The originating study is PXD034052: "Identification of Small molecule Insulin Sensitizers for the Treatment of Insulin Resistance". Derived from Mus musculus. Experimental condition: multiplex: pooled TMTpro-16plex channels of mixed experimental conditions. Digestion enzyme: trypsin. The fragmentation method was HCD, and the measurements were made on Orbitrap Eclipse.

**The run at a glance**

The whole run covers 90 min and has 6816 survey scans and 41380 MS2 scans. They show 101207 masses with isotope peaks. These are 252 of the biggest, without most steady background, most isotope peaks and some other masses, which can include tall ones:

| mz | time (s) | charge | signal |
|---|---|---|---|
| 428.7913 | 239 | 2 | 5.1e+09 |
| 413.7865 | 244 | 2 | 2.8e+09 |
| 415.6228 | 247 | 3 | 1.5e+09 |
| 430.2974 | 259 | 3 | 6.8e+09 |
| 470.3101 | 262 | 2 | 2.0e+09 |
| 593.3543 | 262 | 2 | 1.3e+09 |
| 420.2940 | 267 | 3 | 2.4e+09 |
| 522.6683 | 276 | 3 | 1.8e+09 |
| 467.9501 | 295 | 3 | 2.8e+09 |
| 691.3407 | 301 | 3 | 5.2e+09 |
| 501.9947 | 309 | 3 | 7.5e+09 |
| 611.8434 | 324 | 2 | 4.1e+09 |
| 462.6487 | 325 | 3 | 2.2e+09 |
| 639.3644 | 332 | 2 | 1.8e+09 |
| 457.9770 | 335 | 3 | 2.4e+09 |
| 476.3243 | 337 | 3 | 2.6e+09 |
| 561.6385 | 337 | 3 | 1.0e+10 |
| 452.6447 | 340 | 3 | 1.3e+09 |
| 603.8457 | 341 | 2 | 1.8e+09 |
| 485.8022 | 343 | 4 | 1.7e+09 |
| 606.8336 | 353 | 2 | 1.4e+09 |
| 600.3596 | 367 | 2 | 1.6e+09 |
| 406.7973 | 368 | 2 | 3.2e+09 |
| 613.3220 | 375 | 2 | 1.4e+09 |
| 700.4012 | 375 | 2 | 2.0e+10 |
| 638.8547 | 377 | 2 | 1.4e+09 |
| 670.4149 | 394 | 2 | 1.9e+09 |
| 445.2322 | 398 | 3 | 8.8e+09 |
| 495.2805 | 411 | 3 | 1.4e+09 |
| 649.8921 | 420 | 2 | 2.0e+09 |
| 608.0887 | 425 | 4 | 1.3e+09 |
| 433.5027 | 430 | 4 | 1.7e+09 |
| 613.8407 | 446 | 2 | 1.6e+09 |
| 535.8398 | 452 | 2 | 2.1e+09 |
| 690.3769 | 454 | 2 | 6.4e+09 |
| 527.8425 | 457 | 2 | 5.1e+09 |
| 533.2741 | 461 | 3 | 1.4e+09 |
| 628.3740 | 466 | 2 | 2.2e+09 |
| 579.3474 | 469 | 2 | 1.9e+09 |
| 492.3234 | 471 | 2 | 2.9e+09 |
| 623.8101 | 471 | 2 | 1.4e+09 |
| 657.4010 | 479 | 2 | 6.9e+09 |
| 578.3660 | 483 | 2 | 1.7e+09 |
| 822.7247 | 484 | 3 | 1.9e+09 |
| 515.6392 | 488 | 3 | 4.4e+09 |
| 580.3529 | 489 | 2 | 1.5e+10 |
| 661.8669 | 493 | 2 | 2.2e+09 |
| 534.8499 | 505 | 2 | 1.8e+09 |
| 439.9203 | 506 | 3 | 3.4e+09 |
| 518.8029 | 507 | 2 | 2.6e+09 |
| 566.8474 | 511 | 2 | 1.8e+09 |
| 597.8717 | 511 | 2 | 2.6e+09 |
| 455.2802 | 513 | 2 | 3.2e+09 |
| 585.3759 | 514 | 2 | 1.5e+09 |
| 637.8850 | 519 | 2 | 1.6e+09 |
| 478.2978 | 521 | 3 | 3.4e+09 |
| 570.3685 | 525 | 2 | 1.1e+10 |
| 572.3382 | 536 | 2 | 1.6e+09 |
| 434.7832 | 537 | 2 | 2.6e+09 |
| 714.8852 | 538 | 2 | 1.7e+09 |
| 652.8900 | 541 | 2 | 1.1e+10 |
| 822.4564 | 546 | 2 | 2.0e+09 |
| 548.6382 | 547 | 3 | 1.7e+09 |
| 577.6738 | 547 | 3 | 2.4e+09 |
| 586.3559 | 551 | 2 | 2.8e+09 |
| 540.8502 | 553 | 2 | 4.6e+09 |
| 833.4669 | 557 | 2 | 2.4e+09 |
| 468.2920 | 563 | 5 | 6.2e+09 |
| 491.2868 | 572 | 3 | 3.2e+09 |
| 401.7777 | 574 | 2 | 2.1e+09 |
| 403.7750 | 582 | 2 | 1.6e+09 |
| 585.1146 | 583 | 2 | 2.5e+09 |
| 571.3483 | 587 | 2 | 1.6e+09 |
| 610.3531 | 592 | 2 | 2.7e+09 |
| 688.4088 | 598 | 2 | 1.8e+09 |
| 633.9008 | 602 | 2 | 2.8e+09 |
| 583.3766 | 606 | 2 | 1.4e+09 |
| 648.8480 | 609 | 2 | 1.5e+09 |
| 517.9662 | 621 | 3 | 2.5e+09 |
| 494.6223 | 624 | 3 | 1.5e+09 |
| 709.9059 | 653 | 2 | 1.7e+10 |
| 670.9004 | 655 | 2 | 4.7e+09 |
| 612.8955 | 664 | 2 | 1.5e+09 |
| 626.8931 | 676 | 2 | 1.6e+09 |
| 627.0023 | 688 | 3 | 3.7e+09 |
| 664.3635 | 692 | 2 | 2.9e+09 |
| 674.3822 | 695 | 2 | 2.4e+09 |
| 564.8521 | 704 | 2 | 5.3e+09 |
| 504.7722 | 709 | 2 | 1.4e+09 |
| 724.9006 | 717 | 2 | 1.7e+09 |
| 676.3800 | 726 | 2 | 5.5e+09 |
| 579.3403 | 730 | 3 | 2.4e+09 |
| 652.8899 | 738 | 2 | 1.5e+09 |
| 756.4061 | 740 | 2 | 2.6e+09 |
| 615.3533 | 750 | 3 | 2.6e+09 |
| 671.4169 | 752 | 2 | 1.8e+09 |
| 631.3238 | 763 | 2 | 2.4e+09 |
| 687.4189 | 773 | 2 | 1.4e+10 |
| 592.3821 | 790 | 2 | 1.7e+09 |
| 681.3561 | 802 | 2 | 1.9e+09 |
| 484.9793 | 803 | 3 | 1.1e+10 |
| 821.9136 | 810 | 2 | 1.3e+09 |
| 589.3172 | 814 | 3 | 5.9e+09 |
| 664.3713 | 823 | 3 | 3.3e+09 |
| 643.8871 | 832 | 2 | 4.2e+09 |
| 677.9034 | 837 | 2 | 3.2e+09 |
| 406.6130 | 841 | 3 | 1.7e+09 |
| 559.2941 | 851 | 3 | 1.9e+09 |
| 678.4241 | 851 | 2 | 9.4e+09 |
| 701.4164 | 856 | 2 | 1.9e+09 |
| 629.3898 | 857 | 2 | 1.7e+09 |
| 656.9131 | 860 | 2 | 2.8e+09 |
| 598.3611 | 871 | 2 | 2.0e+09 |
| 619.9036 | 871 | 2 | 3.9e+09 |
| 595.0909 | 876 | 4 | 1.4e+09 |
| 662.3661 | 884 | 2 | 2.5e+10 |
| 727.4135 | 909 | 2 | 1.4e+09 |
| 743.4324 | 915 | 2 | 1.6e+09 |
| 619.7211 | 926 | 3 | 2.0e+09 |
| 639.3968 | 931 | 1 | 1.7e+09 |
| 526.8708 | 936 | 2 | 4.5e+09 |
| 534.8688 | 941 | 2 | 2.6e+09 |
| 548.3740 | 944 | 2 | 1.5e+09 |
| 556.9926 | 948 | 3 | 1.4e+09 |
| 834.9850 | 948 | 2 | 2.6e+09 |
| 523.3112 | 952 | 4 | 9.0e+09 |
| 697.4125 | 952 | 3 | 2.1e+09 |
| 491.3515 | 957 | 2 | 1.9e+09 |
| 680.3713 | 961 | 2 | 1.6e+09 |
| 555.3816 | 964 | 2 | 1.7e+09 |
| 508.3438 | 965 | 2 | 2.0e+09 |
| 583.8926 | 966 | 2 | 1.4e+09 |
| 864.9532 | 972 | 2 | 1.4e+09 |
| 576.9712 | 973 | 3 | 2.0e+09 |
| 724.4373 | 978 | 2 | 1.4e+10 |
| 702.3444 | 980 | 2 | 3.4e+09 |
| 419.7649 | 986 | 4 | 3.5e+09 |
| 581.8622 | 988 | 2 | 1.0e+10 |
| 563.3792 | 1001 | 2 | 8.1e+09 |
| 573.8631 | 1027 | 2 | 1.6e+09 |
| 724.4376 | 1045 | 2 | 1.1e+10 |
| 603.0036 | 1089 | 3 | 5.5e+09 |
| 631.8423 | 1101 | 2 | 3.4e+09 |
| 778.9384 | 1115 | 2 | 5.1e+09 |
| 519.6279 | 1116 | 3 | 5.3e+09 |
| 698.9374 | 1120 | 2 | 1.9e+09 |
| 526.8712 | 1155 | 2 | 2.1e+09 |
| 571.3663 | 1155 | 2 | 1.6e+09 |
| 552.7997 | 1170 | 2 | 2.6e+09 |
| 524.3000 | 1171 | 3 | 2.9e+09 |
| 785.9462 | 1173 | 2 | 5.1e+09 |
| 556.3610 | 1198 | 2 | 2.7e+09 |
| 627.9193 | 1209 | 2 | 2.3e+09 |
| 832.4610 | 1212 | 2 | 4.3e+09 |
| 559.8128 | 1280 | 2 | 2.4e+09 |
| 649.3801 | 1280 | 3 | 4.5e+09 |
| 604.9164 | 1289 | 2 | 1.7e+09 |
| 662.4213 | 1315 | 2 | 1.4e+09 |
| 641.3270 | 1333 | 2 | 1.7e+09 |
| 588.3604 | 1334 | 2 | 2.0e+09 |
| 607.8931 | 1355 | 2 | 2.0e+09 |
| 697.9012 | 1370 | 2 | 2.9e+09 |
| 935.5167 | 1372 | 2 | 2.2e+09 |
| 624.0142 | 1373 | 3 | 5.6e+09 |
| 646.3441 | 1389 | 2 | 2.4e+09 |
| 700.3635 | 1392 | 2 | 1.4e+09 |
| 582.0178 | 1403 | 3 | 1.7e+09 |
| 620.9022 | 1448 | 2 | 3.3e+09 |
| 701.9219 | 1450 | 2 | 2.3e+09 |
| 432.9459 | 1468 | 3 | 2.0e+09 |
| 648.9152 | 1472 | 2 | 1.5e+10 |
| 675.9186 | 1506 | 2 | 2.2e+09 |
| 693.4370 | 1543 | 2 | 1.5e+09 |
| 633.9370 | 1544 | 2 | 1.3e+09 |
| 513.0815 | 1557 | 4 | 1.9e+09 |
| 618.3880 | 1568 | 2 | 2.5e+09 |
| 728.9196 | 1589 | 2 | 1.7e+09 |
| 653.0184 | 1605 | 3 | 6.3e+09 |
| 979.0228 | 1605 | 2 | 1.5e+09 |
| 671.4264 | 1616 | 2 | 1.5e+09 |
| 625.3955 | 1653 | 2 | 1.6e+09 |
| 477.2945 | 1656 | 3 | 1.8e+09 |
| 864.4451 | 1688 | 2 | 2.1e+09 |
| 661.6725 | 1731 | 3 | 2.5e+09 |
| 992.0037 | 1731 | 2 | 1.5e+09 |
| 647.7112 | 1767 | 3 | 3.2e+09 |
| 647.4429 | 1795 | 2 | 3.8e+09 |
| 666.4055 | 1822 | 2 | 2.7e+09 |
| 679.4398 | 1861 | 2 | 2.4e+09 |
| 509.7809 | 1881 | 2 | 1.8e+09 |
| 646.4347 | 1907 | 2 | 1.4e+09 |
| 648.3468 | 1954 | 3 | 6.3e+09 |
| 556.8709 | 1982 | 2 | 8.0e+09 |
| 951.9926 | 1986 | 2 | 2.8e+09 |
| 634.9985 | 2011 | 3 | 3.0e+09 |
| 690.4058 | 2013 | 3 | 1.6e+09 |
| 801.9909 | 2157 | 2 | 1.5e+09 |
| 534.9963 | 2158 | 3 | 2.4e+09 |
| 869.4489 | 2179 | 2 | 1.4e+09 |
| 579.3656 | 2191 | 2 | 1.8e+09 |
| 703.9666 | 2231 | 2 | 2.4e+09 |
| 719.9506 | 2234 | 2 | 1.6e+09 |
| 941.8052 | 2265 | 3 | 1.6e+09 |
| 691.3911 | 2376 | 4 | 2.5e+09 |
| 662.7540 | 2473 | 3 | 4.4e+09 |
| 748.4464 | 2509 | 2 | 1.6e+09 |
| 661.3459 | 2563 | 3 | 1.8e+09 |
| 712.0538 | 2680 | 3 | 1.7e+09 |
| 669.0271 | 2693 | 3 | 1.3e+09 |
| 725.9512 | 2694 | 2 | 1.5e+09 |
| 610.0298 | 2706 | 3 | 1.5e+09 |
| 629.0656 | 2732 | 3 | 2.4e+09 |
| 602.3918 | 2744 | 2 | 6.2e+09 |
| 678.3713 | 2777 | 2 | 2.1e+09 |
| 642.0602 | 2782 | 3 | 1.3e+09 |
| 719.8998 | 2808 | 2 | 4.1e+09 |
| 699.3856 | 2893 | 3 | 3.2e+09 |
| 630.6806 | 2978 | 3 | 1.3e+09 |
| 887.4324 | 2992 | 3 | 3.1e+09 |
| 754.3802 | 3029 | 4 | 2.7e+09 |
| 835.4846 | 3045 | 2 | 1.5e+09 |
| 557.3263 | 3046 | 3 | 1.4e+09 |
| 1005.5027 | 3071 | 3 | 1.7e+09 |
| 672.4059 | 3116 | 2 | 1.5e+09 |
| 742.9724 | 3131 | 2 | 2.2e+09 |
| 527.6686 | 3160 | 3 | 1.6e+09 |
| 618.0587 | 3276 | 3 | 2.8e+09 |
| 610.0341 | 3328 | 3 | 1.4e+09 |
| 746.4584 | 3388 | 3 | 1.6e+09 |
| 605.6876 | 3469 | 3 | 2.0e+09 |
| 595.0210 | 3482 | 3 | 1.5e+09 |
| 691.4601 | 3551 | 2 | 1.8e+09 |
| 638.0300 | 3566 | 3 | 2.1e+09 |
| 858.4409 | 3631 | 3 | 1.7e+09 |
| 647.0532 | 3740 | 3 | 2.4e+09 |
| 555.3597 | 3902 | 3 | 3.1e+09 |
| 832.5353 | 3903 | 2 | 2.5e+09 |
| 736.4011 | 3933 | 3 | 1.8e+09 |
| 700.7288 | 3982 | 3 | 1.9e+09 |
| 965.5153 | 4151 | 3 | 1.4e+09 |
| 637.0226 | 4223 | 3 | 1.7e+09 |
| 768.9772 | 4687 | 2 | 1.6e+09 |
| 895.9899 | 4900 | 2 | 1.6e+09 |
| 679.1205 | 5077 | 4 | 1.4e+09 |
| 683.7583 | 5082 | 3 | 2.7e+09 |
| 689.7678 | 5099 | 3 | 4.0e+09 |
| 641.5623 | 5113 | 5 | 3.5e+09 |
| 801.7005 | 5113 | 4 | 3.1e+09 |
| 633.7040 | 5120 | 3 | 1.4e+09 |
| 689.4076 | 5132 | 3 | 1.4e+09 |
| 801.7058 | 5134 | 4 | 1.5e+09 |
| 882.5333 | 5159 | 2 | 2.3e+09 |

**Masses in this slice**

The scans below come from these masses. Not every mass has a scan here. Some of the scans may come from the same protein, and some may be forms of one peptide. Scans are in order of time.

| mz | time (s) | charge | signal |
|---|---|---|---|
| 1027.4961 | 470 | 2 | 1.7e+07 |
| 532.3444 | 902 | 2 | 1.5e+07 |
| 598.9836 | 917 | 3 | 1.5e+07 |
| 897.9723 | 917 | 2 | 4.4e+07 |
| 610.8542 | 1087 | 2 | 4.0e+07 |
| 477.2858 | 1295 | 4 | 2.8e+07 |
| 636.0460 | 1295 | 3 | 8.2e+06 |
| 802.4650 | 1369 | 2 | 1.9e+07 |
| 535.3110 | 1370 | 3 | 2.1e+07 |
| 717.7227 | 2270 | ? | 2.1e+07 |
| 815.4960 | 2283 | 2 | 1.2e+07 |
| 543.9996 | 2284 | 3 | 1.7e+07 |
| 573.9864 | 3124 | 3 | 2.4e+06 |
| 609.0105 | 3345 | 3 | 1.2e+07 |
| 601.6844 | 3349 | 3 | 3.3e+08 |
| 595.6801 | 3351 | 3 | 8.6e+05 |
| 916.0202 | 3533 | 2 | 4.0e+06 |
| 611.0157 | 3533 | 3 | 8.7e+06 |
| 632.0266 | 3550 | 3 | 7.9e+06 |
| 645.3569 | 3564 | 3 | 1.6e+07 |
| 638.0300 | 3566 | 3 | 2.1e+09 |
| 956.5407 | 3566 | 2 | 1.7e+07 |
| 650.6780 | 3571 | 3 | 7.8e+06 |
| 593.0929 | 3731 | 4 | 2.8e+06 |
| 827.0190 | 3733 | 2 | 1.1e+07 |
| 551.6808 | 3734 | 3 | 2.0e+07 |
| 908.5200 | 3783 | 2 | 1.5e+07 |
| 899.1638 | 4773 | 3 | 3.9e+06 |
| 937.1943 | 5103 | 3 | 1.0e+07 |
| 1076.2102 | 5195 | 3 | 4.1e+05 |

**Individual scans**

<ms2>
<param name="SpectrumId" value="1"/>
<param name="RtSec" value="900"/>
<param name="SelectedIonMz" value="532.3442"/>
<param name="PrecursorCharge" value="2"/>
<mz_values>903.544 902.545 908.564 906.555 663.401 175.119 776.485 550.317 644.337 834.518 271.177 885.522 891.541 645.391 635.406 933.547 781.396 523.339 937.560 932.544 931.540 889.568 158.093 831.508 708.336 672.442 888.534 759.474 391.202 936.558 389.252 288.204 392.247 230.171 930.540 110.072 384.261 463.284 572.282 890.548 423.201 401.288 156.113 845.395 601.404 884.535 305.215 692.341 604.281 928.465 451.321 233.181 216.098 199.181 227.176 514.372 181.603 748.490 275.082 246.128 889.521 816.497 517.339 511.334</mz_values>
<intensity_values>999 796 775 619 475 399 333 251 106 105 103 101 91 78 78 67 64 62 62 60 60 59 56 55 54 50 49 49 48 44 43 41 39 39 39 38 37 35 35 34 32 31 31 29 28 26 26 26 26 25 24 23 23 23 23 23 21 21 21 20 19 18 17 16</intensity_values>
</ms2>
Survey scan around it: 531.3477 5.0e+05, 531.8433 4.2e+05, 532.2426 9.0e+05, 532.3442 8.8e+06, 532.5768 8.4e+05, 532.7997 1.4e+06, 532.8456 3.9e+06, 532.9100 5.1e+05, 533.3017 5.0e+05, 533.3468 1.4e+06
Suggested sequence: (tmtpro)-SASIILR [98%]
Source protein: T-complex protein 1 subunit alpha (Tcp1, P11983) (or a close relative)
Fragment matches:
158.09 y1-NH3
175.12 y1
271.18 y2-NH3
288.20 y2
305.22 cleaved tag
384.26 y3-NH3
392.25 b1
401.29 y3
463.28 b2
514.37 y4
523.34 precursor-H2O 2+
550.32 b3
601.40 y5
635.41 a4
645.39 b4-H2O
663.40 b4
672.44 y6
748.49 a5
776.49 b5
889.57 b6

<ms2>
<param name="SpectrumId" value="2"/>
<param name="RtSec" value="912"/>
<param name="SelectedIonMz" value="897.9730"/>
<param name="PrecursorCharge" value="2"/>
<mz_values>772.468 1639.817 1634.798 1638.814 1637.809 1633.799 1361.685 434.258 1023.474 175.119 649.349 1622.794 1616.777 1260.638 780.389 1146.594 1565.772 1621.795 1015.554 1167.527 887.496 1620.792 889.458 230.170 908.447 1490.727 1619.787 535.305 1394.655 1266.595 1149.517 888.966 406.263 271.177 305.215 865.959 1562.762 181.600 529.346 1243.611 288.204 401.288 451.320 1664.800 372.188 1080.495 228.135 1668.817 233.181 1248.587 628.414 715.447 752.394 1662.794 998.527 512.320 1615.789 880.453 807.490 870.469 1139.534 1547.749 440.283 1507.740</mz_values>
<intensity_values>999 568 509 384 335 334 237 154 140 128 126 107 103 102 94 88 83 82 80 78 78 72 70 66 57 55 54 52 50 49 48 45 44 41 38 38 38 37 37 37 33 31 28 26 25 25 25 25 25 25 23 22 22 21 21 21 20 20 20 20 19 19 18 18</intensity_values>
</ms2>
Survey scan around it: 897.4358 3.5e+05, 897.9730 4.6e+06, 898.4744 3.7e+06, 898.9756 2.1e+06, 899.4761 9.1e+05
Suggested sequence: (tmtpro)-ETNMQDGSVQIIR [99%]
Source protein: Protein kintoun (Dnaaf2, Q8BPI1)
Fragment matches:
175.12 y1
228.14 internal VQ
271.18 y2-NH3
288.20 y2
305.22 cleaved tag
372.19 internal GSVQ
401.29 y3
406.26 a1
434.26 b1
512.32 y4-NH3
529.35 y4
535.31 b2
628.41 y5
649.35 b3
715.45 y6
752.39 a4
772.47 y7
780.39 b4
870.47 y8-NH3
880.45 a5
887.50 y8
888.97 precursor-H2O 2+
889.46 precursor-NH3 2+
908.45 b5
998.53 y9-NH3
1015.55 y9
1023.47 b6
1080.50 b7
1139.53 a8
1146.59 y10
1149.52 b8-H2O
1167.53 b8
1243.61 y11-NH3
1248.59 b9-H2O
1260.64 y11
1266.60 b9
1361.69 y12
1394.66 b10
1507.74 b11

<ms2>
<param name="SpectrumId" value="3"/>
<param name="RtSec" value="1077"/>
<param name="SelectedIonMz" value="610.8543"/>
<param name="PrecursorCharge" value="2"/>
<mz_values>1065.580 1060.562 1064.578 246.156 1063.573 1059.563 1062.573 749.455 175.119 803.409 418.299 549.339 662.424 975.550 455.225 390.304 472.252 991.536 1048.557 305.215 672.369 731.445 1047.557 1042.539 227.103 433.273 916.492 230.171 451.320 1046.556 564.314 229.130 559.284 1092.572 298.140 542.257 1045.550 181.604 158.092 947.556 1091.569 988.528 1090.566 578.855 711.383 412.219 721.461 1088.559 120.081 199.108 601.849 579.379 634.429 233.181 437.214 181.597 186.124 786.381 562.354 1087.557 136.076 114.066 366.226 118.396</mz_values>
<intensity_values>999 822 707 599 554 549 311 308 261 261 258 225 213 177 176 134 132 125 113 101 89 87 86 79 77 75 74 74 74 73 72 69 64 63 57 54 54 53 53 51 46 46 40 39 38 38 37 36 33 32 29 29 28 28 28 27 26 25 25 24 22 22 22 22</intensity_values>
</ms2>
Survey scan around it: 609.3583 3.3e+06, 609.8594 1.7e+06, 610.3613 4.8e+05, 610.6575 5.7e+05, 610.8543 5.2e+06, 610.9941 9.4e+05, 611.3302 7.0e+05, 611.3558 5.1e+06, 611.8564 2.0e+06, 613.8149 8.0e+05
Suggested sequence: (tmtpro)-IMLSPEAR [99%]
Source protein: NAD kinase (Nadk, P58058)
Fragment matches:
158.09 y1-NH3
175.12 y1
229.13 y2-NH3
246.16 y2
298.14 internal PEA
305.22 cleaved tag
390.30 a1
418.30 b1
455.23 y4-NH3
472.25 y4
542.26 y5-NH3
549.34 b2
559.28 y5
601.85 precursor-H2O 2+
634.43 a3
662.42 b3
672.37 y6
721.46 a4
731.45 b4-H2O
749.46 b4
786.38 y7-NH3
803.41 y7
947.56 a6
975.55 b6

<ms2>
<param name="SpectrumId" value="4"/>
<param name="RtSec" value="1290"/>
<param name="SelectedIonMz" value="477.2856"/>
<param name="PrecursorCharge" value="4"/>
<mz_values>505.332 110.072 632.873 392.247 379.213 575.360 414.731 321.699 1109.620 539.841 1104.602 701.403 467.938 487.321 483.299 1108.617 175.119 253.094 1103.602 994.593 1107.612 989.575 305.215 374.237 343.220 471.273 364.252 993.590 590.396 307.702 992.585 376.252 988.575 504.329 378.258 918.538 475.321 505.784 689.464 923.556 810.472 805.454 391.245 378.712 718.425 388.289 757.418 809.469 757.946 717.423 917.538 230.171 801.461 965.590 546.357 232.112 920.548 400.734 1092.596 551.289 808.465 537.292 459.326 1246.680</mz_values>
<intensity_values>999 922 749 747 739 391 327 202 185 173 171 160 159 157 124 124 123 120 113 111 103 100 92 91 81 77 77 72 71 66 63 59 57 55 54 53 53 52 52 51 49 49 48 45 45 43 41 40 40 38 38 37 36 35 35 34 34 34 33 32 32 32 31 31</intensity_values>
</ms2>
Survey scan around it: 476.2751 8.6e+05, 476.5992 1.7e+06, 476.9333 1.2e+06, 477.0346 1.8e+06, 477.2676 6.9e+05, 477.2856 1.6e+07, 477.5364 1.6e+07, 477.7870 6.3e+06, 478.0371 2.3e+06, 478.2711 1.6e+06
Suggested sequence: (tmtpro)-SLHDALC(cam)VVK(tmtpro)R [99%]
Source protein: T-complex protein 1 subunit alpha (Tcp1, P11983)
Fragment matches:
110.07 imm H
175.12 y1
253.09 internal HD
305.22 cleaved tag
321.70 b3 2+
364.25 a1
379.21 b4 2+
392.25 b1
414.73 b5 2+
467.94 y9 3+
471.27 b6 2+
483.30 y5 2+
487.32 b2-H2O
505.33 b2
539.84 y6 2+
551.29 b7 2+
575.36 y7 2+
590.40 y2-NH3
632.87 y8 2+
689.46 y3-NH3
701.40 y9 2+
757.42 b4
757.95 y10 2+
965.59 y5

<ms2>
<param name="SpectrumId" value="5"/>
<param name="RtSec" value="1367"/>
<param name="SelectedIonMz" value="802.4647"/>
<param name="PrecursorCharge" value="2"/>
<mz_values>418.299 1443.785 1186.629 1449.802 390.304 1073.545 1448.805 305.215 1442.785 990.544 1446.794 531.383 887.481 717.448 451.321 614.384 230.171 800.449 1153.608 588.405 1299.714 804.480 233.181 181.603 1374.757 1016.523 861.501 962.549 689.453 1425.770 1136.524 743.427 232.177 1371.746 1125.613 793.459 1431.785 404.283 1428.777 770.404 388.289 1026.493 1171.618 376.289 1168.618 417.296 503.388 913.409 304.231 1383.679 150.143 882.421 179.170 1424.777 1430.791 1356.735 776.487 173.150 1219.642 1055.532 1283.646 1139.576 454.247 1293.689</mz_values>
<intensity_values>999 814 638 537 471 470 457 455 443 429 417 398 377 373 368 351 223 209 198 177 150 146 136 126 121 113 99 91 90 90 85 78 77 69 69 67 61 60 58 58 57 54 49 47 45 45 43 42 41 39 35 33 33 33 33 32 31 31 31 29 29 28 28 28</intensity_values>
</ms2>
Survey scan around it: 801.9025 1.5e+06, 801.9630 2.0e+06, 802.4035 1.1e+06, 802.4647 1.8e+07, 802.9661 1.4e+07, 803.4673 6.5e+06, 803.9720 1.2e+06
Suggested sequence: (tmtpro)-ILGESGEYK(tmtpro) [99%]
Source protein: Peptidyl-tRNA hydrolase 2, mitochondrial (Ptrh2, Q8R2Y8)
Fragment matches:
305.22 cleaved tag
390.30 a1
418.30 b1
451.32 y1
503.39 a2
531.38 b2
588.41 b3
614.38 y2
689.45 a4
717.45 b4
743.43 y3
776.49 a5
793.46 precursor-H2O 2+
800.45 y4
804.48 b5
861.50 b6
887.48 y5
962.55 a7
990.54 b7
1016.52 y6
1055.53 y7-H2O
1073.55 y7
1125.61 a8
1153.61 b8
1168.62 y8-H2O
1186.63 y8

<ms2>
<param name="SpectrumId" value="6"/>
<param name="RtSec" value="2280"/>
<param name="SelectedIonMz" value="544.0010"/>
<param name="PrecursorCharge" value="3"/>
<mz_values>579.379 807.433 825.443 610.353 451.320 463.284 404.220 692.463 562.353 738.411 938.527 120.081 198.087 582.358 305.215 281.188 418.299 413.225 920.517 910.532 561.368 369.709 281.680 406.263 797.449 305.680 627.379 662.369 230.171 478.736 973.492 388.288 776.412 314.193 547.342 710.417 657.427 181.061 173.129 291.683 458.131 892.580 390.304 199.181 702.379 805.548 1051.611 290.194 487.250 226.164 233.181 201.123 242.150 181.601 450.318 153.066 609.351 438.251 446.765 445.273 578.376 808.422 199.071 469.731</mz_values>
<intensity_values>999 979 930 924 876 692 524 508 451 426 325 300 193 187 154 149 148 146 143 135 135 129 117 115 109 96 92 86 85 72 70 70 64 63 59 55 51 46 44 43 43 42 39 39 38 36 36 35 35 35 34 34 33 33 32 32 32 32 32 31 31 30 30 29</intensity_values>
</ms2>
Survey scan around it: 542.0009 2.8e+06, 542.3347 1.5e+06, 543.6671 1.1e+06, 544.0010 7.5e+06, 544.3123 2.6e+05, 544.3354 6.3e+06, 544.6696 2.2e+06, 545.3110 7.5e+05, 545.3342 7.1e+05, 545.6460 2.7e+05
Suggested sequence: (tmtpro)-TGFQSLIQK(tmtpro) [99%]
Source protein: Myotubularin-related protein 12 (Mtmr12, Q80TA6) (or a close relative)
Fragment matches:
120.08 imm F
173.13 internal SL-CO
201.12 internal SL
226.16 y1 2+
242.15 internal IQ
281.68 y2-NH3 2+
290.19 y2 2+
305.22 cleaved tag
406.26 b1
445.27 b2-H2O
451.32 y1
463.28 b2
561.37 y2-H2O
562.35 y2-NH3
579.38 y2
582.36 a3
610.35 b3
692.46 y3
710.42 a4
738.41 b4
797.45 a5
805.55 y4
807.43 b5-H2O
808.42 b5-NH3
825.44 b5
892.58 y5
910.53 a6
920.52 b6-H2O
938.53 b6
1051.61 b7

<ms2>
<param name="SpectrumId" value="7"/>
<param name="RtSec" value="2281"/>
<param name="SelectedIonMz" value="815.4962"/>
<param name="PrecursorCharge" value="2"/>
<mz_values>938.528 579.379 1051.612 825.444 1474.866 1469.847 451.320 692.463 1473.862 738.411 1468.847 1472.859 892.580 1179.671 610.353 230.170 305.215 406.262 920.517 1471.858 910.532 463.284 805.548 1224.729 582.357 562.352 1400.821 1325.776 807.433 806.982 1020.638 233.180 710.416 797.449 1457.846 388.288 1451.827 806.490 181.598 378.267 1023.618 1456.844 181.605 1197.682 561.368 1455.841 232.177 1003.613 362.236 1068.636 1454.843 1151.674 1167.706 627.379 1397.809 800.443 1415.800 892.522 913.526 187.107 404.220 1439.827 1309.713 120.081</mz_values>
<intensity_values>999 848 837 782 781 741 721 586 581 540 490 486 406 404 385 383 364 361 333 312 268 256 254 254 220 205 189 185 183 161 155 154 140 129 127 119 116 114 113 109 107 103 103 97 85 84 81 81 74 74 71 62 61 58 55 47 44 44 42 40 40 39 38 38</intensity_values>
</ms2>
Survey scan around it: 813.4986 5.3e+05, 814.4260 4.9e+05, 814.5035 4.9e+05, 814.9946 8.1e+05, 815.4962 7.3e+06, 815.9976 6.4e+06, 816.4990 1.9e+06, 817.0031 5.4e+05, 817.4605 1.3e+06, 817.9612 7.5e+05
The same neutral mass as scan 6, in a different charge state and at about the same time. Shared peaks include scan 6's b5, b6, b7, y1, y2, y3, y4 and y5.
Suggested sequence: (tmtpro)-TGFQSLIQK(tmtpro) [99%]
Source protein: Myotubularin-related protein 12 (Mtmr12, Q80TA6) (or a close relative)
Fragment matches:
120.08 imm F
305.22 cleaved tag
378.27 a1
406.26 b1
451.32 y1
463.28 b2
561.37 y2-H2O
562.35 y2-NH3
579.38 y2
582.36 a3
610.35 b3
692.46 y3
710.42 a4
738.41 b4
797.45 a5
805.55 y4
806.49 precursor-H2O 2+
806.98 precursor-NH3 2+
807.43 b5-H2O
825.44 b5
892.58 y5
910.53 a6
920.52 b6-H2O
938.53 b6
1003.61 y6-NH3
1020.64 y6
1023.62 a7
1051.61 b7
1151.67 a8
1167.71 y7
1179.67 b8
1224.73 y8

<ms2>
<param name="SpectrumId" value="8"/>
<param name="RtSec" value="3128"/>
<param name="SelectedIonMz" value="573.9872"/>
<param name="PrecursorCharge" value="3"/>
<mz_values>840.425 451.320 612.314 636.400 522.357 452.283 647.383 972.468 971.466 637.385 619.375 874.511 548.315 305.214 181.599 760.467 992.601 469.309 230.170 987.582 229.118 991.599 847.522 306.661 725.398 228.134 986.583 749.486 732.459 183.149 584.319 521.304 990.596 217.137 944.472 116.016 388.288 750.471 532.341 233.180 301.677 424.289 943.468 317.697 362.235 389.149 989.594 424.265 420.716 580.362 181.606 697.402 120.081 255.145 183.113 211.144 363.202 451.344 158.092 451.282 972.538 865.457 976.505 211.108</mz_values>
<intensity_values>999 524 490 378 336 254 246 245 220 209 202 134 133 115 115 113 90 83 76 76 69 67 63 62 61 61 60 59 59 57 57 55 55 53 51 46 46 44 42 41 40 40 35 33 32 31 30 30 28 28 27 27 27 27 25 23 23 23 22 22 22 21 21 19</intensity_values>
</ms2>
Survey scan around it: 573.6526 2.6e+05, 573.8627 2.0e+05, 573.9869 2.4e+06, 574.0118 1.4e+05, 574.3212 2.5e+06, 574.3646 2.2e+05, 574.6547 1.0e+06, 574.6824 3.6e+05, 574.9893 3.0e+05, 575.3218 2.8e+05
Suggested sequence: (tmtpro)-FC(cam)IDMLNAK(tmtpro) [99%]
Source protein: Alpha-soluble NSF attachment protein (Napa, Q9DB05)
Fragment matches:
120.08 imm F
228.13 internal LN
229.12 internal ID
305.21 cleaved tag
389.15 internal C(cam)ID
424.29 a1
451.32 y1
452.28 b1
522.36 y2
584.32 a2
612.31 b2
619.38 y3-NH3
636.40 y3
697.40 a3
725.40 b3
732.46 y4-NH3
749.49 y4
840.43 b4
943.47 a5
971.47 b5
972.47 b5 isotope

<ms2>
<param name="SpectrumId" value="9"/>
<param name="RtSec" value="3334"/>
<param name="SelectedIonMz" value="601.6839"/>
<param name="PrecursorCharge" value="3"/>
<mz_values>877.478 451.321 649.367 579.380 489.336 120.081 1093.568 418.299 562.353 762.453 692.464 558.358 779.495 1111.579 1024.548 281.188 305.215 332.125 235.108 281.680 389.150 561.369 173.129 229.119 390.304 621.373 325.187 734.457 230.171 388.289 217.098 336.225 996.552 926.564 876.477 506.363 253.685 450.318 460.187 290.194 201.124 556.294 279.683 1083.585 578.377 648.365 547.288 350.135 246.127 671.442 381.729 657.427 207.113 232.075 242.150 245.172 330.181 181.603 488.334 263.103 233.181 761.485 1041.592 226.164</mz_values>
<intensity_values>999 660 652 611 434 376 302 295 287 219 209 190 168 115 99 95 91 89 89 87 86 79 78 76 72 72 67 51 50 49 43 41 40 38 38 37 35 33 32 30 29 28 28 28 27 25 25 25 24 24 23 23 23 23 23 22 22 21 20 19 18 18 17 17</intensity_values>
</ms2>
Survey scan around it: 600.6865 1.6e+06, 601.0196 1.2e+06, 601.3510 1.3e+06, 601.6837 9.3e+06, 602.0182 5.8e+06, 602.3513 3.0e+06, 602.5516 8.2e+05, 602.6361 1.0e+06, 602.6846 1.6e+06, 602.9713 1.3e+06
Suggested sequence: (tmtpro)-IAC(cam)LDFSLQK(tmtpro) [99%]
Source protein: T-complex protein 1 subunit alpha (Tcp1, P11983)
Fragment matches:
120.08 imm F
173.13 internal SL-CO
201.12 internal SL
207.11 internal FS-CO
217.10 internal FS-H2O
226.16 y1 2+
229.12 internal LD
232.08 internal AC(cam)
235.11 internal FS
242.15 internal LQ
263.10 internal DF
281.68 y2-NH3 2+
290.19 y2 2+
305.22 cleaved tag
332.13 internal DFS-H2O
350.14 internal DFS
389.15 internal C(cam)LD
390.30 a1
418.30 b1
451.32 y1
460.19 internal AC(cam)LD
489.34 b2
561.37 y2-H2O
562.35 y2-NH3
579.38 y2
621.37 a3
649.37 b3
692.46 y3
734.46 a4
761.49 y4-H2O
762.45 b4
779.50 y4
877.48 b5
926.56 y5
996.55 a6
1024.55 b6
1041.59 y6
1083.59 a7
1093.57 b7-H2O
1111.58 b7

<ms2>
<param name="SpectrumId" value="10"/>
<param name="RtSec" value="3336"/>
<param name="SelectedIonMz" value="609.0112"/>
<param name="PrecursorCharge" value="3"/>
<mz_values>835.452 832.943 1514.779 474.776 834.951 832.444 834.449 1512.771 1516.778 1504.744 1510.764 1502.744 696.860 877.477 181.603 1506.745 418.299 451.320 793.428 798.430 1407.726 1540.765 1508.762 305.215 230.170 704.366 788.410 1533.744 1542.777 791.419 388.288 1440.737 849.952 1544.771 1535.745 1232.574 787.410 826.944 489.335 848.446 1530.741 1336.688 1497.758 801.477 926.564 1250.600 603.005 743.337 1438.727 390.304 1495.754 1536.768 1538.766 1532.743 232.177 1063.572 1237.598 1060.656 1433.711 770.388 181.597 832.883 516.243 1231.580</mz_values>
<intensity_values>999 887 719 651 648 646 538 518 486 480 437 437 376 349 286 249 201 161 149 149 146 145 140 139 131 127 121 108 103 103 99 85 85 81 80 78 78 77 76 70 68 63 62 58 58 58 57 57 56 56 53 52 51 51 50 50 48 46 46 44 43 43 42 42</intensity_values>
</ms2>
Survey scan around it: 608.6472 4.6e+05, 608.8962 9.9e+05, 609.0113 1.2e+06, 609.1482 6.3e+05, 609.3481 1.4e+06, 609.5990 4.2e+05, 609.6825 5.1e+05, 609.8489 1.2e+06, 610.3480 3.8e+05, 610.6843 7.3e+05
Suggested sequence: no peptide assigned

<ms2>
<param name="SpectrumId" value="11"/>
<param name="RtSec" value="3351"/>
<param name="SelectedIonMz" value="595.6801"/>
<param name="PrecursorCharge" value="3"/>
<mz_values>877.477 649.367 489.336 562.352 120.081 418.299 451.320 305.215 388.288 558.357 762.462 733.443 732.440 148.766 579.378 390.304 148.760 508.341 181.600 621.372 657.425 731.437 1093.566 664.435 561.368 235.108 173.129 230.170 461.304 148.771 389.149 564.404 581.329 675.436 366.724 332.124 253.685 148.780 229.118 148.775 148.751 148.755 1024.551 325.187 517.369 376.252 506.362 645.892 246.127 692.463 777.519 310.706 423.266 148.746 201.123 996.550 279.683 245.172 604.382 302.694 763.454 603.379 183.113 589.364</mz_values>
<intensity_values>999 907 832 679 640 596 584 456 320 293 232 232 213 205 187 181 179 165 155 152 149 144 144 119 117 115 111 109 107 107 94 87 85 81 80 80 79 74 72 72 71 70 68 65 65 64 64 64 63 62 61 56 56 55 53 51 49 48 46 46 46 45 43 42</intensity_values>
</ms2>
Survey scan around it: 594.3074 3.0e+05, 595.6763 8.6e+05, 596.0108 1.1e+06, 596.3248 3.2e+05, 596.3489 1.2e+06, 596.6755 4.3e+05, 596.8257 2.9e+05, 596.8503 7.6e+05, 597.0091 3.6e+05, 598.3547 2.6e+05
Compared with scan 9, the neutral mass is about 18.01 Da lighter. The peaks in common include that scan's b1, b2, b3, b5, b6, y1, y2 and y3. Moved by the same mass: that scan's b7 to 1093.57.
Suggested sequence: (tmtpro)-IAC(cam)LDFS(-h2o)LQK(tmtpro) [90%]
Source protein: T-complex protein 1 subunit alpha (Tcp1, P11983)
Fragment matches:
120.08 imm F
183.11 internal S(-h2o)L
201.12 internal LD-CO
229.12 internal LD
305.22 cleaved tag
332.12 internal DFS(-h2o)
389.15 internal C(cam)LD
390.30 a1
418.30 b1
451.32 y1
489.34 b2
561.37 y2-H2O
562.35 y2-NH3
579.38 y2
621.37 a3
649.37 b3
675.44 y3-NH3
692.46 y3
877.48 b5
996.55 a6
1024.55 b6
1093.57 b7

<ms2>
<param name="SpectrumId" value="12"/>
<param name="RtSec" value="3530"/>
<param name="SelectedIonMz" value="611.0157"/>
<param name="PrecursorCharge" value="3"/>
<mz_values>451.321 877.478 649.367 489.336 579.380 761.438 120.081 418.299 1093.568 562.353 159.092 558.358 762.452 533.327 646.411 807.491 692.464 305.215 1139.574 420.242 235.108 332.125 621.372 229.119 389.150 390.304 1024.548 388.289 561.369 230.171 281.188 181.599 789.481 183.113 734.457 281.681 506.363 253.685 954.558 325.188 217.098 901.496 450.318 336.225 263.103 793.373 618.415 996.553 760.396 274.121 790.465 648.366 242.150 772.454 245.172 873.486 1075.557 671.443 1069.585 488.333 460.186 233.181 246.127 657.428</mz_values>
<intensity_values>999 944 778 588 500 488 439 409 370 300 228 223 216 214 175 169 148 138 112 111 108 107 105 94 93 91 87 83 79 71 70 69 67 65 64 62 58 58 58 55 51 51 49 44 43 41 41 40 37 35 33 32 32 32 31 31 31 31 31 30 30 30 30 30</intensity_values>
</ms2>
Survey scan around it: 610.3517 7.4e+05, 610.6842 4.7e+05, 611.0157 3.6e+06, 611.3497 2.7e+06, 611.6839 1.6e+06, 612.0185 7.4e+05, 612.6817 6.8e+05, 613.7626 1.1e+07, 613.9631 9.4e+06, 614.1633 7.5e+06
Relative to scan 9, the neutral mass is about 28.00 Da heavier. The peaks in common include that scan's b2, b3, b4, b5, b6, y1, y2 and y3. Shifted by that mass: scan 9's b7 to 1139.57, y4 to 807.49, y5 to 954.56, y6 to 1069.59.
Suggested sequence: (tmtpro)-IAC(cam)LDFS(fo)LQK(tmtpro) [90%]
Source protein: T-complex protein 1 subunit alpha (Tcp1, P11983)
Fragment matches:
120.08 imm F
229.12 internal LD
235.11 internal DF-CO
242.15 internal LQ
246.13 internal C(cam)L-CO
263.10 internal DF
274.12 internal C(cam)L
281.68 y2-NH3 2+
305.22 cleaved tag
389.15 internal C(cam)LD
390.30 a1
418.30 b1
451.32 y1
460.19 internal AC(cam)LD
489.34 b2
561.37 y2-H2O
562.35 y2-NH3
579.38 y2
621.37 a3
649.37 b3
692.46 y3
734.46 a4
762.45 b4
789.48 y4-H2O
790.47 y4-NH3
807.49 y4
877.48 b5
954.56 y5
996.55 a6
1024.55 b6
1069.59 y6
1139.57 b7

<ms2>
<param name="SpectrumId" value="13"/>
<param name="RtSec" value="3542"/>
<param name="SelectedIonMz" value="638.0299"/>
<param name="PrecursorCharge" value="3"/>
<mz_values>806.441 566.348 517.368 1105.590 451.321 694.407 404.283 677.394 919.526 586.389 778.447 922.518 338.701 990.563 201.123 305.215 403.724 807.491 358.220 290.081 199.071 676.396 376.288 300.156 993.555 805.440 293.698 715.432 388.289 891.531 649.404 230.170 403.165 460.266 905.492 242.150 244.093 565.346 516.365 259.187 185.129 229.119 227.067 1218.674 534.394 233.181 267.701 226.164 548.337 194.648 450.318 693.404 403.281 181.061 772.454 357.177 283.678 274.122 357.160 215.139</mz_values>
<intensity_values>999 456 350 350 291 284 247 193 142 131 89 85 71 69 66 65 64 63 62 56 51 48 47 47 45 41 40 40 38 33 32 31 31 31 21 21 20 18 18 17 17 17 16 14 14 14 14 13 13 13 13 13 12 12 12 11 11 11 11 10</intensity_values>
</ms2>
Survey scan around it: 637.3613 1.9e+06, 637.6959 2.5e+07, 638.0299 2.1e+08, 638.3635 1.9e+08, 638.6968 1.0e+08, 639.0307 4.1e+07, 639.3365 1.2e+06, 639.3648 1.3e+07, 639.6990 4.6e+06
Suggested sequence: (tmtpro)-VLC(cam)ELADLQDK(tmtpro) [99%]
Source protein: T-complex protein 1 subunit alpha (Tcp1, P11983)
Fragment matches:
185.13 internal LA
201.12 internal DL-CO
226.16 y1 2+
229.12 internal DL
242.15 internal LQ
244.09 internal QD
274.12 internal LC(cam)
283.68 y2 2+
290.08 internal C(cam)E
300.16 internal LAD
305.22 cleaved tag
338.70 y3-H2O 2+
357.18 internal DLQ
376.29 a1
403.17 internal LC(cam)E
404.28 b1
451.32 y1
517.37 b2
548.34 y2-H2O
566.35 y2
649.40 a3
676.40 y3-H2O
677.39 b3
694.41 y3
778.45 a4
806.44 b4
807.49 y4
891.53 a5
905.49 y5-NH3
919.53 b5
922.52 y5
990.56 b6
993.56 y6
1105.59 b7
1218.67 b8

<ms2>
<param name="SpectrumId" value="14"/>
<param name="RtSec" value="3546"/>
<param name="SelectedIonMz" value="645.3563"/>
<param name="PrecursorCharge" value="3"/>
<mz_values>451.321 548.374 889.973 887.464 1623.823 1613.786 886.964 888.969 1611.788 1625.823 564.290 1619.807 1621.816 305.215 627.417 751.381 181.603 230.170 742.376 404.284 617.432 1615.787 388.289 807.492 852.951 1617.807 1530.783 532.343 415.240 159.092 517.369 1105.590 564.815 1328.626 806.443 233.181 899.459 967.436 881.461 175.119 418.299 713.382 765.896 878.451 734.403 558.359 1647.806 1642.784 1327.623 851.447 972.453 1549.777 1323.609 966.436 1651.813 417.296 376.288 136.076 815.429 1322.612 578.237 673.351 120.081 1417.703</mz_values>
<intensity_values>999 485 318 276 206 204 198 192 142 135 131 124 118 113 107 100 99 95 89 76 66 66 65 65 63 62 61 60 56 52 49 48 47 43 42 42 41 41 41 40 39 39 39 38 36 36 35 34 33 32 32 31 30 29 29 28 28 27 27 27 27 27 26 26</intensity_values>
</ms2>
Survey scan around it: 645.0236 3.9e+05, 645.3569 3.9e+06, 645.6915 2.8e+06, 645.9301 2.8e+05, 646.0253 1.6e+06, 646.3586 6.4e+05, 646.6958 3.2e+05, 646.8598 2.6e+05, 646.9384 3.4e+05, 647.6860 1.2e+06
Relative to scan 13, the neutral mass is about 21.98 Da heavier. Shared peaks include scan 13's b1, b2, b4, y1 and y4.
Suggested sequence: (tmtpro)-VLC(cam)ELADLQDK(tmtpro), carrying a sodium ion in place of a proton (+21.982 Da) at an undetermined site [90%]
Source protein: T-complex protein 1 subunit alpha (Tcp1, P11983)
Fragment matches:
305.22 cleaved tag
376.29 a1
404.28 b1
451.32 y1
517.37 b2
564.82 y7 2+
765.90 y10 2+
806.44 b4
807.49 y4
1417.70 y9
1530.78 y10

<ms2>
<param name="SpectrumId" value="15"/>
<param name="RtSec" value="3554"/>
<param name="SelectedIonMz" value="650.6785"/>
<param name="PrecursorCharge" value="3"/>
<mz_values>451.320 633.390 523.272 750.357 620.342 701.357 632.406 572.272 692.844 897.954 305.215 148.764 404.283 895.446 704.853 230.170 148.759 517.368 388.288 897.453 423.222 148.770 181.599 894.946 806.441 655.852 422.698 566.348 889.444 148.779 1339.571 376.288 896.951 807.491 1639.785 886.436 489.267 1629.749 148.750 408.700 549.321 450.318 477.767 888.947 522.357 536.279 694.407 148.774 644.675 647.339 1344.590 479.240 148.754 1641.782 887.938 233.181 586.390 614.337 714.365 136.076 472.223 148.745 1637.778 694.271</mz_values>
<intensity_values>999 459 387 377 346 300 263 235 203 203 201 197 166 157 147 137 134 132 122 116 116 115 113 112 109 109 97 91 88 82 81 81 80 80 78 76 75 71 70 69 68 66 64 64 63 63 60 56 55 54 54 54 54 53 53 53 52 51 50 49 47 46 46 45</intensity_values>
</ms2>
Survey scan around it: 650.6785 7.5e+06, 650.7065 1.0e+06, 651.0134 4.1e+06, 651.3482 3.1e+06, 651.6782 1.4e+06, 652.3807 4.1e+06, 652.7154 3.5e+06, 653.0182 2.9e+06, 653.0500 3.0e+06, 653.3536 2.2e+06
Against scan 13, the neutral mass is about 37.95 Da heavier. The peaks in common include that scan's b1, b2, b4, y1, y2, y3 and y4.
Suggested sequence: (tmtpro)-VLC(cam)ELADLQDK(tmtpro) with a calcium ion in place of two protons (+37.947 Da) (unlocalised) [90%]
Source protein: T-complex protein 1 subunit alpha (Tcp1, P11983)
Fragment matches:
305.22 cleaved tag
376.29 a1
404.28 b1
451.32 y1
472.22 y5-NH3 2+
517.37 b2
549.32 y2-NH3
566.35 y2
644.68 precursor-H2O 3+
694.41 y3
806.44 b4
807.49 y4

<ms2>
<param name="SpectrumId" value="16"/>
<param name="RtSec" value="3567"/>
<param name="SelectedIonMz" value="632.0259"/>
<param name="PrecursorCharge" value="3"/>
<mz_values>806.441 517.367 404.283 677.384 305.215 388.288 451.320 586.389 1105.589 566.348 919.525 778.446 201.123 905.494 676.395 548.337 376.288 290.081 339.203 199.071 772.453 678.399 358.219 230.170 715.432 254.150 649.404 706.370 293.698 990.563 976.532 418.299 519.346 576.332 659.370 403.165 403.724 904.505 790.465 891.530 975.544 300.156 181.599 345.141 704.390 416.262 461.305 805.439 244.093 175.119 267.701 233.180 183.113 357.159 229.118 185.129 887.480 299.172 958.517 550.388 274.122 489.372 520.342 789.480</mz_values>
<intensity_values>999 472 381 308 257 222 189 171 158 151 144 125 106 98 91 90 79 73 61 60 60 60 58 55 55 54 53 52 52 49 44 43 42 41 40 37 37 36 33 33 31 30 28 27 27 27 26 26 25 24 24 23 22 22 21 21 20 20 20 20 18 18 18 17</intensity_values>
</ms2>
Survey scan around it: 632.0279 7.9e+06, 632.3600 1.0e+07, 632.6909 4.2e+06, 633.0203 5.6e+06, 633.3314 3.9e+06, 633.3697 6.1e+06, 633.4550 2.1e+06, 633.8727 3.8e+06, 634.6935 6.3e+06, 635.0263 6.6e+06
Against scan 13, this peptide measures about 18.01 Da lighter. Shared peaks include that scan's b1, b2, b4, b5, b6, b7 and y1. Shifted by that mass: scan 13's y2 to 548.34, y3 to 676.40, y4 to 789.48, y5 to 904.51, y6 to 975.54.
Suggested sequence: (tmtpro)-VLC(cam)ELADLQD(-h2o)K(tmtpro) [55%]
Source protein: T-complex protein 1 subunit alpha (Tcp1, P11983), if the peptide is right
Fragment matches:
185.13 internal LA
201.12 internal DL-CO
229.12 internal DL
274.12 internal LC(cam)
290.08 internal C(cam)E
300.16 internal LAD
305.22 cleaved tag
376.29 a1
403.17 internal LC(cam)E
404.28 b1
451.32 y1
489.37 a2
517.37 b2
548.34 y2
649.40 a3
659.37 y3-NH3
676.40 y3
772.45 y4-NH3
778.45 a4
789.48 y4
806.44 b4
887.48 y5-NH3
891.53 a5
904.51 y5
919.53 b5
958.52 y6-NH3
975.54 y6
990.56 b6
1105.59 b7

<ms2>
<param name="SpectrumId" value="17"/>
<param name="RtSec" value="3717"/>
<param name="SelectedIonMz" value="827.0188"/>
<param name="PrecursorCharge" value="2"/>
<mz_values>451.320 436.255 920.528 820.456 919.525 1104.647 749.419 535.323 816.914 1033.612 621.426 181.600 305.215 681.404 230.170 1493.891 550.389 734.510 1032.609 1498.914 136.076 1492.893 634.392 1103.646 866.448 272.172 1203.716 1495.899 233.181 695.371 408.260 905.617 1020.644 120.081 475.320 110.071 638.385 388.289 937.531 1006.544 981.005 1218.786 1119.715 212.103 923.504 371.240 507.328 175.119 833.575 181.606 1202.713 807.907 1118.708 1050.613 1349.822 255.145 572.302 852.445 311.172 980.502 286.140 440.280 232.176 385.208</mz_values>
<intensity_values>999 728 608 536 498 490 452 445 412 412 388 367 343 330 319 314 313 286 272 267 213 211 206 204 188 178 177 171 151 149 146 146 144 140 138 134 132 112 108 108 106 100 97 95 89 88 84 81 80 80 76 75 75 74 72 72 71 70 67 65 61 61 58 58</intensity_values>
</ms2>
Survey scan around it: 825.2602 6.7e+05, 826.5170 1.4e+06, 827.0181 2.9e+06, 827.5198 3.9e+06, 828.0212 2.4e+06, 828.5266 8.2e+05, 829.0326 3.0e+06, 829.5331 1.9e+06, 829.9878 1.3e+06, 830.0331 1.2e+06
Suggested sequence: (tmtpro)-MVVDAVLAVK(tmtpro) [99%]
Source protein: T-complex protein 1 subunit alpha (Tcp1, P11983)
Fragment matches:
286.14 internal VDA
305.22 cleaved tag
385.21 internal VVDA
408.26 a1
436.26 b1
451.32 y1
507.33 a2
535.32 b2
550.39 y2
621.43 y3
634.39 b3
734.51 y4
749.42 b4
820.46 b5
833.58 y5
919.53 b6
1032.61 b7
1103.65 b8
1118.71 y8
1119.72 y8 isotope
1202.71 b9

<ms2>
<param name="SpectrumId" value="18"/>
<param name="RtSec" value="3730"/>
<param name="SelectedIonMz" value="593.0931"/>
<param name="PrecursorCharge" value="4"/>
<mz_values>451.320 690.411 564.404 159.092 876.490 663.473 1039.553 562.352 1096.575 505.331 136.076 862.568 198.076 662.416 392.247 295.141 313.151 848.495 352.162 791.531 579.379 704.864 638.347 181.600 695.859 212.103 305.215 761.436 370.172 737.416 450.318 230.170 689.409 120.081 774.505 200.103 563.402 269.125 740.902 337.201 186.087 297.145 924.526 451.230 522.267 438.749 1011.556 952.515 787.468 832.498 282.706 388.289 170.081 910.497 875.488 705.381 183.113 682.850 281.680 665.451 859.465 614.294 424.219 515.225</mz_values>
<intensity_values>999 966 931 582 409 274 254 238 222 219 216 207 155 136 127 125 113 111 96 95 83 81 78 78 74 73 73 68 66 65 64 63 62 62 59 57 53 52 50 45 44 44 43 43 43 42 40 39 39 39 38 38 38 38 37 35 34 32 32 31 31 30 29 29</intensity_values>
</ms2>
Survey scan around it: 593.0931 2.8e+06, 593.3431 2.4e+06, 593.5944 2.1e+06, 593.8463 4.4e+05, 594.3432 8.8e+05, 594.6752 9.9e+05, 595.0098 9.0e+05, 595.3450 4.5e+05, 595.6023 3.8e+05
Suggested sequence: (tmtpro)-SIGQWYGPNTVAQVLK(tmtpro) [99%]
Source protein: Cysteine protease ATG4B (Atg4b, Q8BGE6)
Fragment matches:
136.08 imm Y
159.09 imm W
186.09 internal GQ
200.10 internal AQ
212.10 internal PN
269.13 internal GPN
282.71 y2 2+
295.14 internal PNT-H2O
305.22 cleaved tag
313.15 internal PNT
370.17 internal GPNT
392.25 b1
451.32 y1
505.33 b2
562.35 b3
564.40 y2
662.42 a4
663.47 y3
690.41 b4
774.51 y4-NH3
791.53 y4
848.50 a5
859.47 b5-NH3
862.57 y5
876.49 b5
1011.56 a6
1039.55 b6
1096.58 b7

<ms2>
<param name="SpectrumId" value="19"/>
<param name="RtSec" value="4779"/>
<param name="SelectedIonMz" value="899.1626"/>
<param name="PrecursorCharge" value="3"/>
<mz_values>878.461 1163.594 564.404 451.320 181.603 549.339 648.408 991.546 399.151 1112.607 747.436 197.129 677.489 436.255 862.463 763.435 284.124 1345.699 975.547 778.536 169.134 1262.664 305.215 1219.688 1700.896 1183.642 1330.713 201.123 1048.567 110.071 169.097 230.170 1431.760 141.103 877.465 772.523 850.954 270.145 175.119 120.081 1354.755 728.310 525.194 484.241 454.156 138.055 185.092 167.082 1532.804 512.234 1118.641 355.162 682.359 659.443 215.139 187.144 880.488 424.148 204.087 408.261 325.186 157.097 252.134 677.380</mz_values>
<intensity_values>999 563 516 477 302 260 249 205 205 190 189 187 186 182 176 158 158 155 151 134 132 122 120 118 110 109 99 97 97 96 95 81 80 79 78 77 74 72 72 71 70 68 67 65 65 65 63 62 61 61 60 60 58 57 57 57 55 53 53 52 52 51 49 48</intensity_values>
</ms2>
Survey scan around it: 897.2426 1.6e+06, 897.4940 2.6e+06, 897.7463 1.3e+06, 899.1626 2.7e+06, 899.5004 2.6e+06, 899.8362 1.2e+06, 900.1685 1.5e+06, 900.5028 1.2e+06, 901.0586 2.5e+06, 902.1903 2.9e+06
Suggested sequence: (tmtpro)-MLVDDIGDVTITN(-nh3)DGATILK(tmtpro) [70%]
Source protein: T-complex protein 1 subunit alpha (Tcp1, P11983), if the peptide is right
Fragment matches:
187.14 internal TI-CO
197.13 internal TI-H2O
201.12 internal VT
215.14 internal TI
305.22 cleaved tag
408.26 a1
436.26 b1
451.32 y1
549.34 b2
564.40 y2
648.41 b3
677.49 y3
763.44 b4
778.54 y4
878.46 b5
991.55 b6
1048.57 b7
1118.64 y8
1163.59 b8
1219.69 y9
1262.66 b9
1345.70 b10-H2O

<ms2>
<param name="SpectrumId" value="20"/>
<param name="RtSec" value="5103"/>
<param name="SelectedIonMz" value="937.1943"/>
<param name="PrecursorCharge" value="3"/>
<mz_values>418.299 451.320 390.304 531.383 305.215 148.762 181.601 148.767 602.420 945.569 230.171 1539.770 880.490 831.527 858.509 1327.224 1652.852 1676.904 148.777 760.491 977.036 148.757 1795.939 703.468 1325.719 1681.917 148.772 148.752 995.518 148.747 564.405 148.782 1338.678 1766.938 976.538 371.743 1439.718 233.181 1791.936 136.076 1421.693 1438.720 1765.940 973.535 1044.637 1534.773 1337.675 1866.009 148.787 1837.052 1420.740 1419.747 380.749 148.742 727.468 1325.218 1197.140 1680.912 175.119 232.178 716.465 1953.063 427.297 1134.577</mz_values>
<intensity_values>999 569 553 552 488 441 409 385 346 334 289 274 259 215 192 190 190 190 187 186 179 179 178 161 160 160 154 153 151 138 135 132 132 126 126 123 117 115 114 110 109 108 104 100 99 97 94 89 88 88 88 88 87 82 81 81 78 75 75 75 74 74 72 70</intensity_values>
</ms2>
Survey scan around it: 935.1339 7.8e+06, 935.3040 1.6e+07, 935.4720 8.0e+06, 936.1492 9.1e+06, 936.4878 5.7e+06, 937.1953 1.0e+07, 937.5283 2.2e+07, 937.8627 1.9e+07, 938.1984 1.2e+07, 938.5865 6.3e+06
Suggested sequence: (tmtpro)-ILATGANVILTTGGIDDMYLK(tmtpro) and a sodium ion in place of a proton (+21.982 Da), position not fixed by the fragments [90%]
Source protein: T-complex protein 1 subunit alpha (Tcp1, P11983)
Fragment matches:
136.08 imm Y
305.22 cleaved tag
390.30 a1
418.30 b1
451.32 y1
531.38 b2
564.41 y2
602.42 b3
703.47 b4
727.47 y3
760.49 b5
831.53 b6
858.51 y4
945.57 b7
973.54 y5
1044.64 b8
1337.68 y9
1338.68 y9 isotope
1421.69 y10-NH3
1438.72 y10
1439.72 y10 isotope
1539.77 y11
1652.85 y12
1765.94 y13
1766.94 y13 isotope
1837.05 b16

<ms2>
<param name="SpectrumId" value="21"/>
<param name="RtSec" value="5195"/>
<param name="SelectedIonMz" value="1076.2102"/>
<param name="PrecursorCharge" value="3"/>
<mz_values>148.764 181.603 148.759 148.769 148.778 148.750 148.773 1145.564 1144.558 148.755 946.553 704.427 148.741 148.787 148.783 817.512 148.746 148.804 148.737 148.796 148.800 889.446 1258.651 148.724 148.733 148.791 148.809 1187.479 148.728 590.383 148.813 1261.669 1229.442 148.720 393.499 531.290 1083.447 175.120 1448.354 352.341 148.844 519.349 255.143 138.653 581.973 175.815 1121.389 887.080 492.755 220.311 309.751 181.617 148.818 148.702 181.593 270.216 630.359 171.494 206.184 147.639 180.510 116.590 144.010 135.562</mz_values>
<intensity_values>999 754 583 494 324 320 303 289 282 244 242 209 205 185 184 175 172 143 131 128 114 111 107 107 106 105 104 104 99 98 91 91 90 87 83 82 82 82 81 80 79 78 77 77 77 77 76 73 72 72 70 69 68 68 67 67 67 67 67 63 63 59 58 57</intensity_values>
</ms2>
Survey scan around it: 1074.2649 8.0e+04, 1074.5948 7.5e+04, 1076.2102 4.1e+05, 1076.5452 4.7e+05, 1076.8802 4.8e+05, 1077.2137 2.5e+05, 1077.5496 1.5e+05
Suggested sequence: (tmtpro)-TLANLEGEETFEVTMLGQAEEVVQER [90%]
Source protein: T-complex protein 1 subunit alpha (Tcp1, P11983)
Fragment matches:
175.12 y1
519.35 b2
531.29 y4
590.38 b3
630.36 y5
704.43 b4
817.51 b5
946.55 b6
1144.56 y10
1145.56 y10 isotope
1261.67 b9

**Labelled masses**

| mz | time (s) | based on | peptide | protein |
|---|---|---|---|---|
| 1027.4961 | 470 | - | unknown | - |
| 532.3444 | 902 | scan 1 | (tmtpro)-SASIILR | Tcp1 (or a close relative) |
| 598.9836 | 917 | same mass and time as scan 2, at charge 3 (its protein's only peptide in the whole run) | (tmtpro)-ETNMQDGSVQIIR | Dnaaf2 (rests on one peptide) |
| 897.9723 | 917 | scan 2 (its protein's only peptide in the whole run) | (tmtpro)-ETNMQDGSVQIIR | Dnaaf2 (rests on one peptide) |
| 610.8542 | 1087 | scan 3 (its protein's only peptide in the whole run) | (tmtpro)-IMLSPEAR | Nadk (rests on one peptide) |
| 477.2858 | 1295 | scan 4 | (tmtpro)-SLHDALC(cam)VVK(tmtpro)R | Tcp1 |
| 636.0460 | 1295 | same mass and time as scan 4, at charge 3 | (tmtpro)-SLHDALC(cam)VVK(tmtpro)R | Tcp1 |
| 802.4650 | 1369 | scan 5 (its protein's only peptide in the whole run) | (tmtpro)-ILGESGEYK(tmtpro) | Ptrh2 (rests on one peptide) |
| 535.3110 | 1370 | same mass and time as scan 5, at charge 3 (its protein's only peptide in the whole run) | (tmtpro)-ILGESGEYK(tmtpro) | Ptrh2 (rests on one peptide) |
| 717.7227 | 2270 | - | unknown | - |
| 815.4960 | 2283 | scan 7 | (tmtpro)-TGFQSLIQK(tmtpro) | Mtmr12 (or a close relative) |
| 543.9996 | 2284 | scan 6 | (tmtpro)-TGFQSLIQK(tmtpro) | Mtmr12 (or a close relative) |
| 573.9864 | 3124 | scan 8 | (tmtpro)-FC(cam)IDMLNAK(tmtpro) | Napa |
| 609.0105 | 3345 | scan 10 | unknown | - |
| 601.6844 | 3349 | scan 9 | (tmtpro)-IAC(cam)LDFSLQK(tmtpro) | Tcp1 |
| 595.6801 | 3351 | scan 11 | (tmtpro)-IAC(cam)LDFS(-h2o)LQK(tmtpro) | Tcp1 |
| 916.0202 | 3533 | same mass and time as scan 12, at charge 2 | (tmtpro)-IAC(cam)LDFS(fo)LQK(tmtpro) | Tcp1 |
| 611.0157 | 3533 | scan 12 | (tmtpro)-IAC(cam)LDFS(fo)LQK(tmtpro) | Tcp1 |
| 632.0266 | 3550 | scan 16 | (tmtpro)-VLC(cam)ELADLQD(-h2o)K(tmtpro) (uncertain) | Tcp1, if the peptide is right |
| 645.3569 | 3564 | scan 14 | (tmtpro)-VLC(cam)ELADLQDK(tmtpro) plus a sodium ion in place of a proton (+21.982 Da), site not determined | Tcp1 |
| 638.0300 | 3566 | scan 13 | (tmtpro)-VLC(cam)ELADLQDK(tmtpro) | Tcp1 |
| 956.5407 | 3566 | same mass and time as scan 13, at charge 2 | (tmtpro)-VLC(cam)ELADLQDK(tmtpro) | Tcp1 |
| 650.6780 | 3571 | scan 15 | (tmtpro)-VLC(cam)ELADLQDK(tmtpro) with a calcium ion in place of two protons (+37.947 Da); the site is not settled | Tcp1 |
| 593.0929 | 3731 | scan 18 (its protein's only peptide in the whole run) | (tmtpro)-SIGQWYGPNTVAQVLK(tmtpro) | Atg4b (rests on one peptide) |
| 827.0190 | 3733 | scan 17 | (tmtpro)-MVVDAVLAVK(tmtpro) | Tcp1 |
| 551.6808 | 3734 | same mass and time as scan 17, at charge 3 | (tmtpro)-MVVDAVLAVK(tmtpro) | Tcp1 |
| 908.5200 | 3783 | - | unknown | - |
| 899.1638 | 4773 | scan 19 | (tmtpro)-MLVDDIGDVTITN(-nh3)DGATILK(tmtpro) (uncertain) | Tcp1, if the peptide is right |
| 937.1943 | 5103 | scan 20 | (tmtpro)-ILATGANVILTTGGIDDMYLK(tmtpro) with a sodium ion in place of a proton (+21.982 Da); the site is not settled | Tcp1 |
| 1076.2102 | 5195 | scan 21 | (tmtpro)-TLANLEGEETFEVTMLGQAEEVVQER | Tcp1 |

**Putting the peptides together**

- Scans 1, 4, 9, 11, 12, 13, 14, 15, 17, 20 and 21: 7 peptides of T-complex protein 1 subunit alpha (Tcp1, P11983). These scans cover residues 74-84, 171-180, 234-243, 278-298, 330-355, 372-378 and 391-401 of its 556 residues. 1 of the peptides could also come from a close relative. Scans 16 and 19 may belong here too.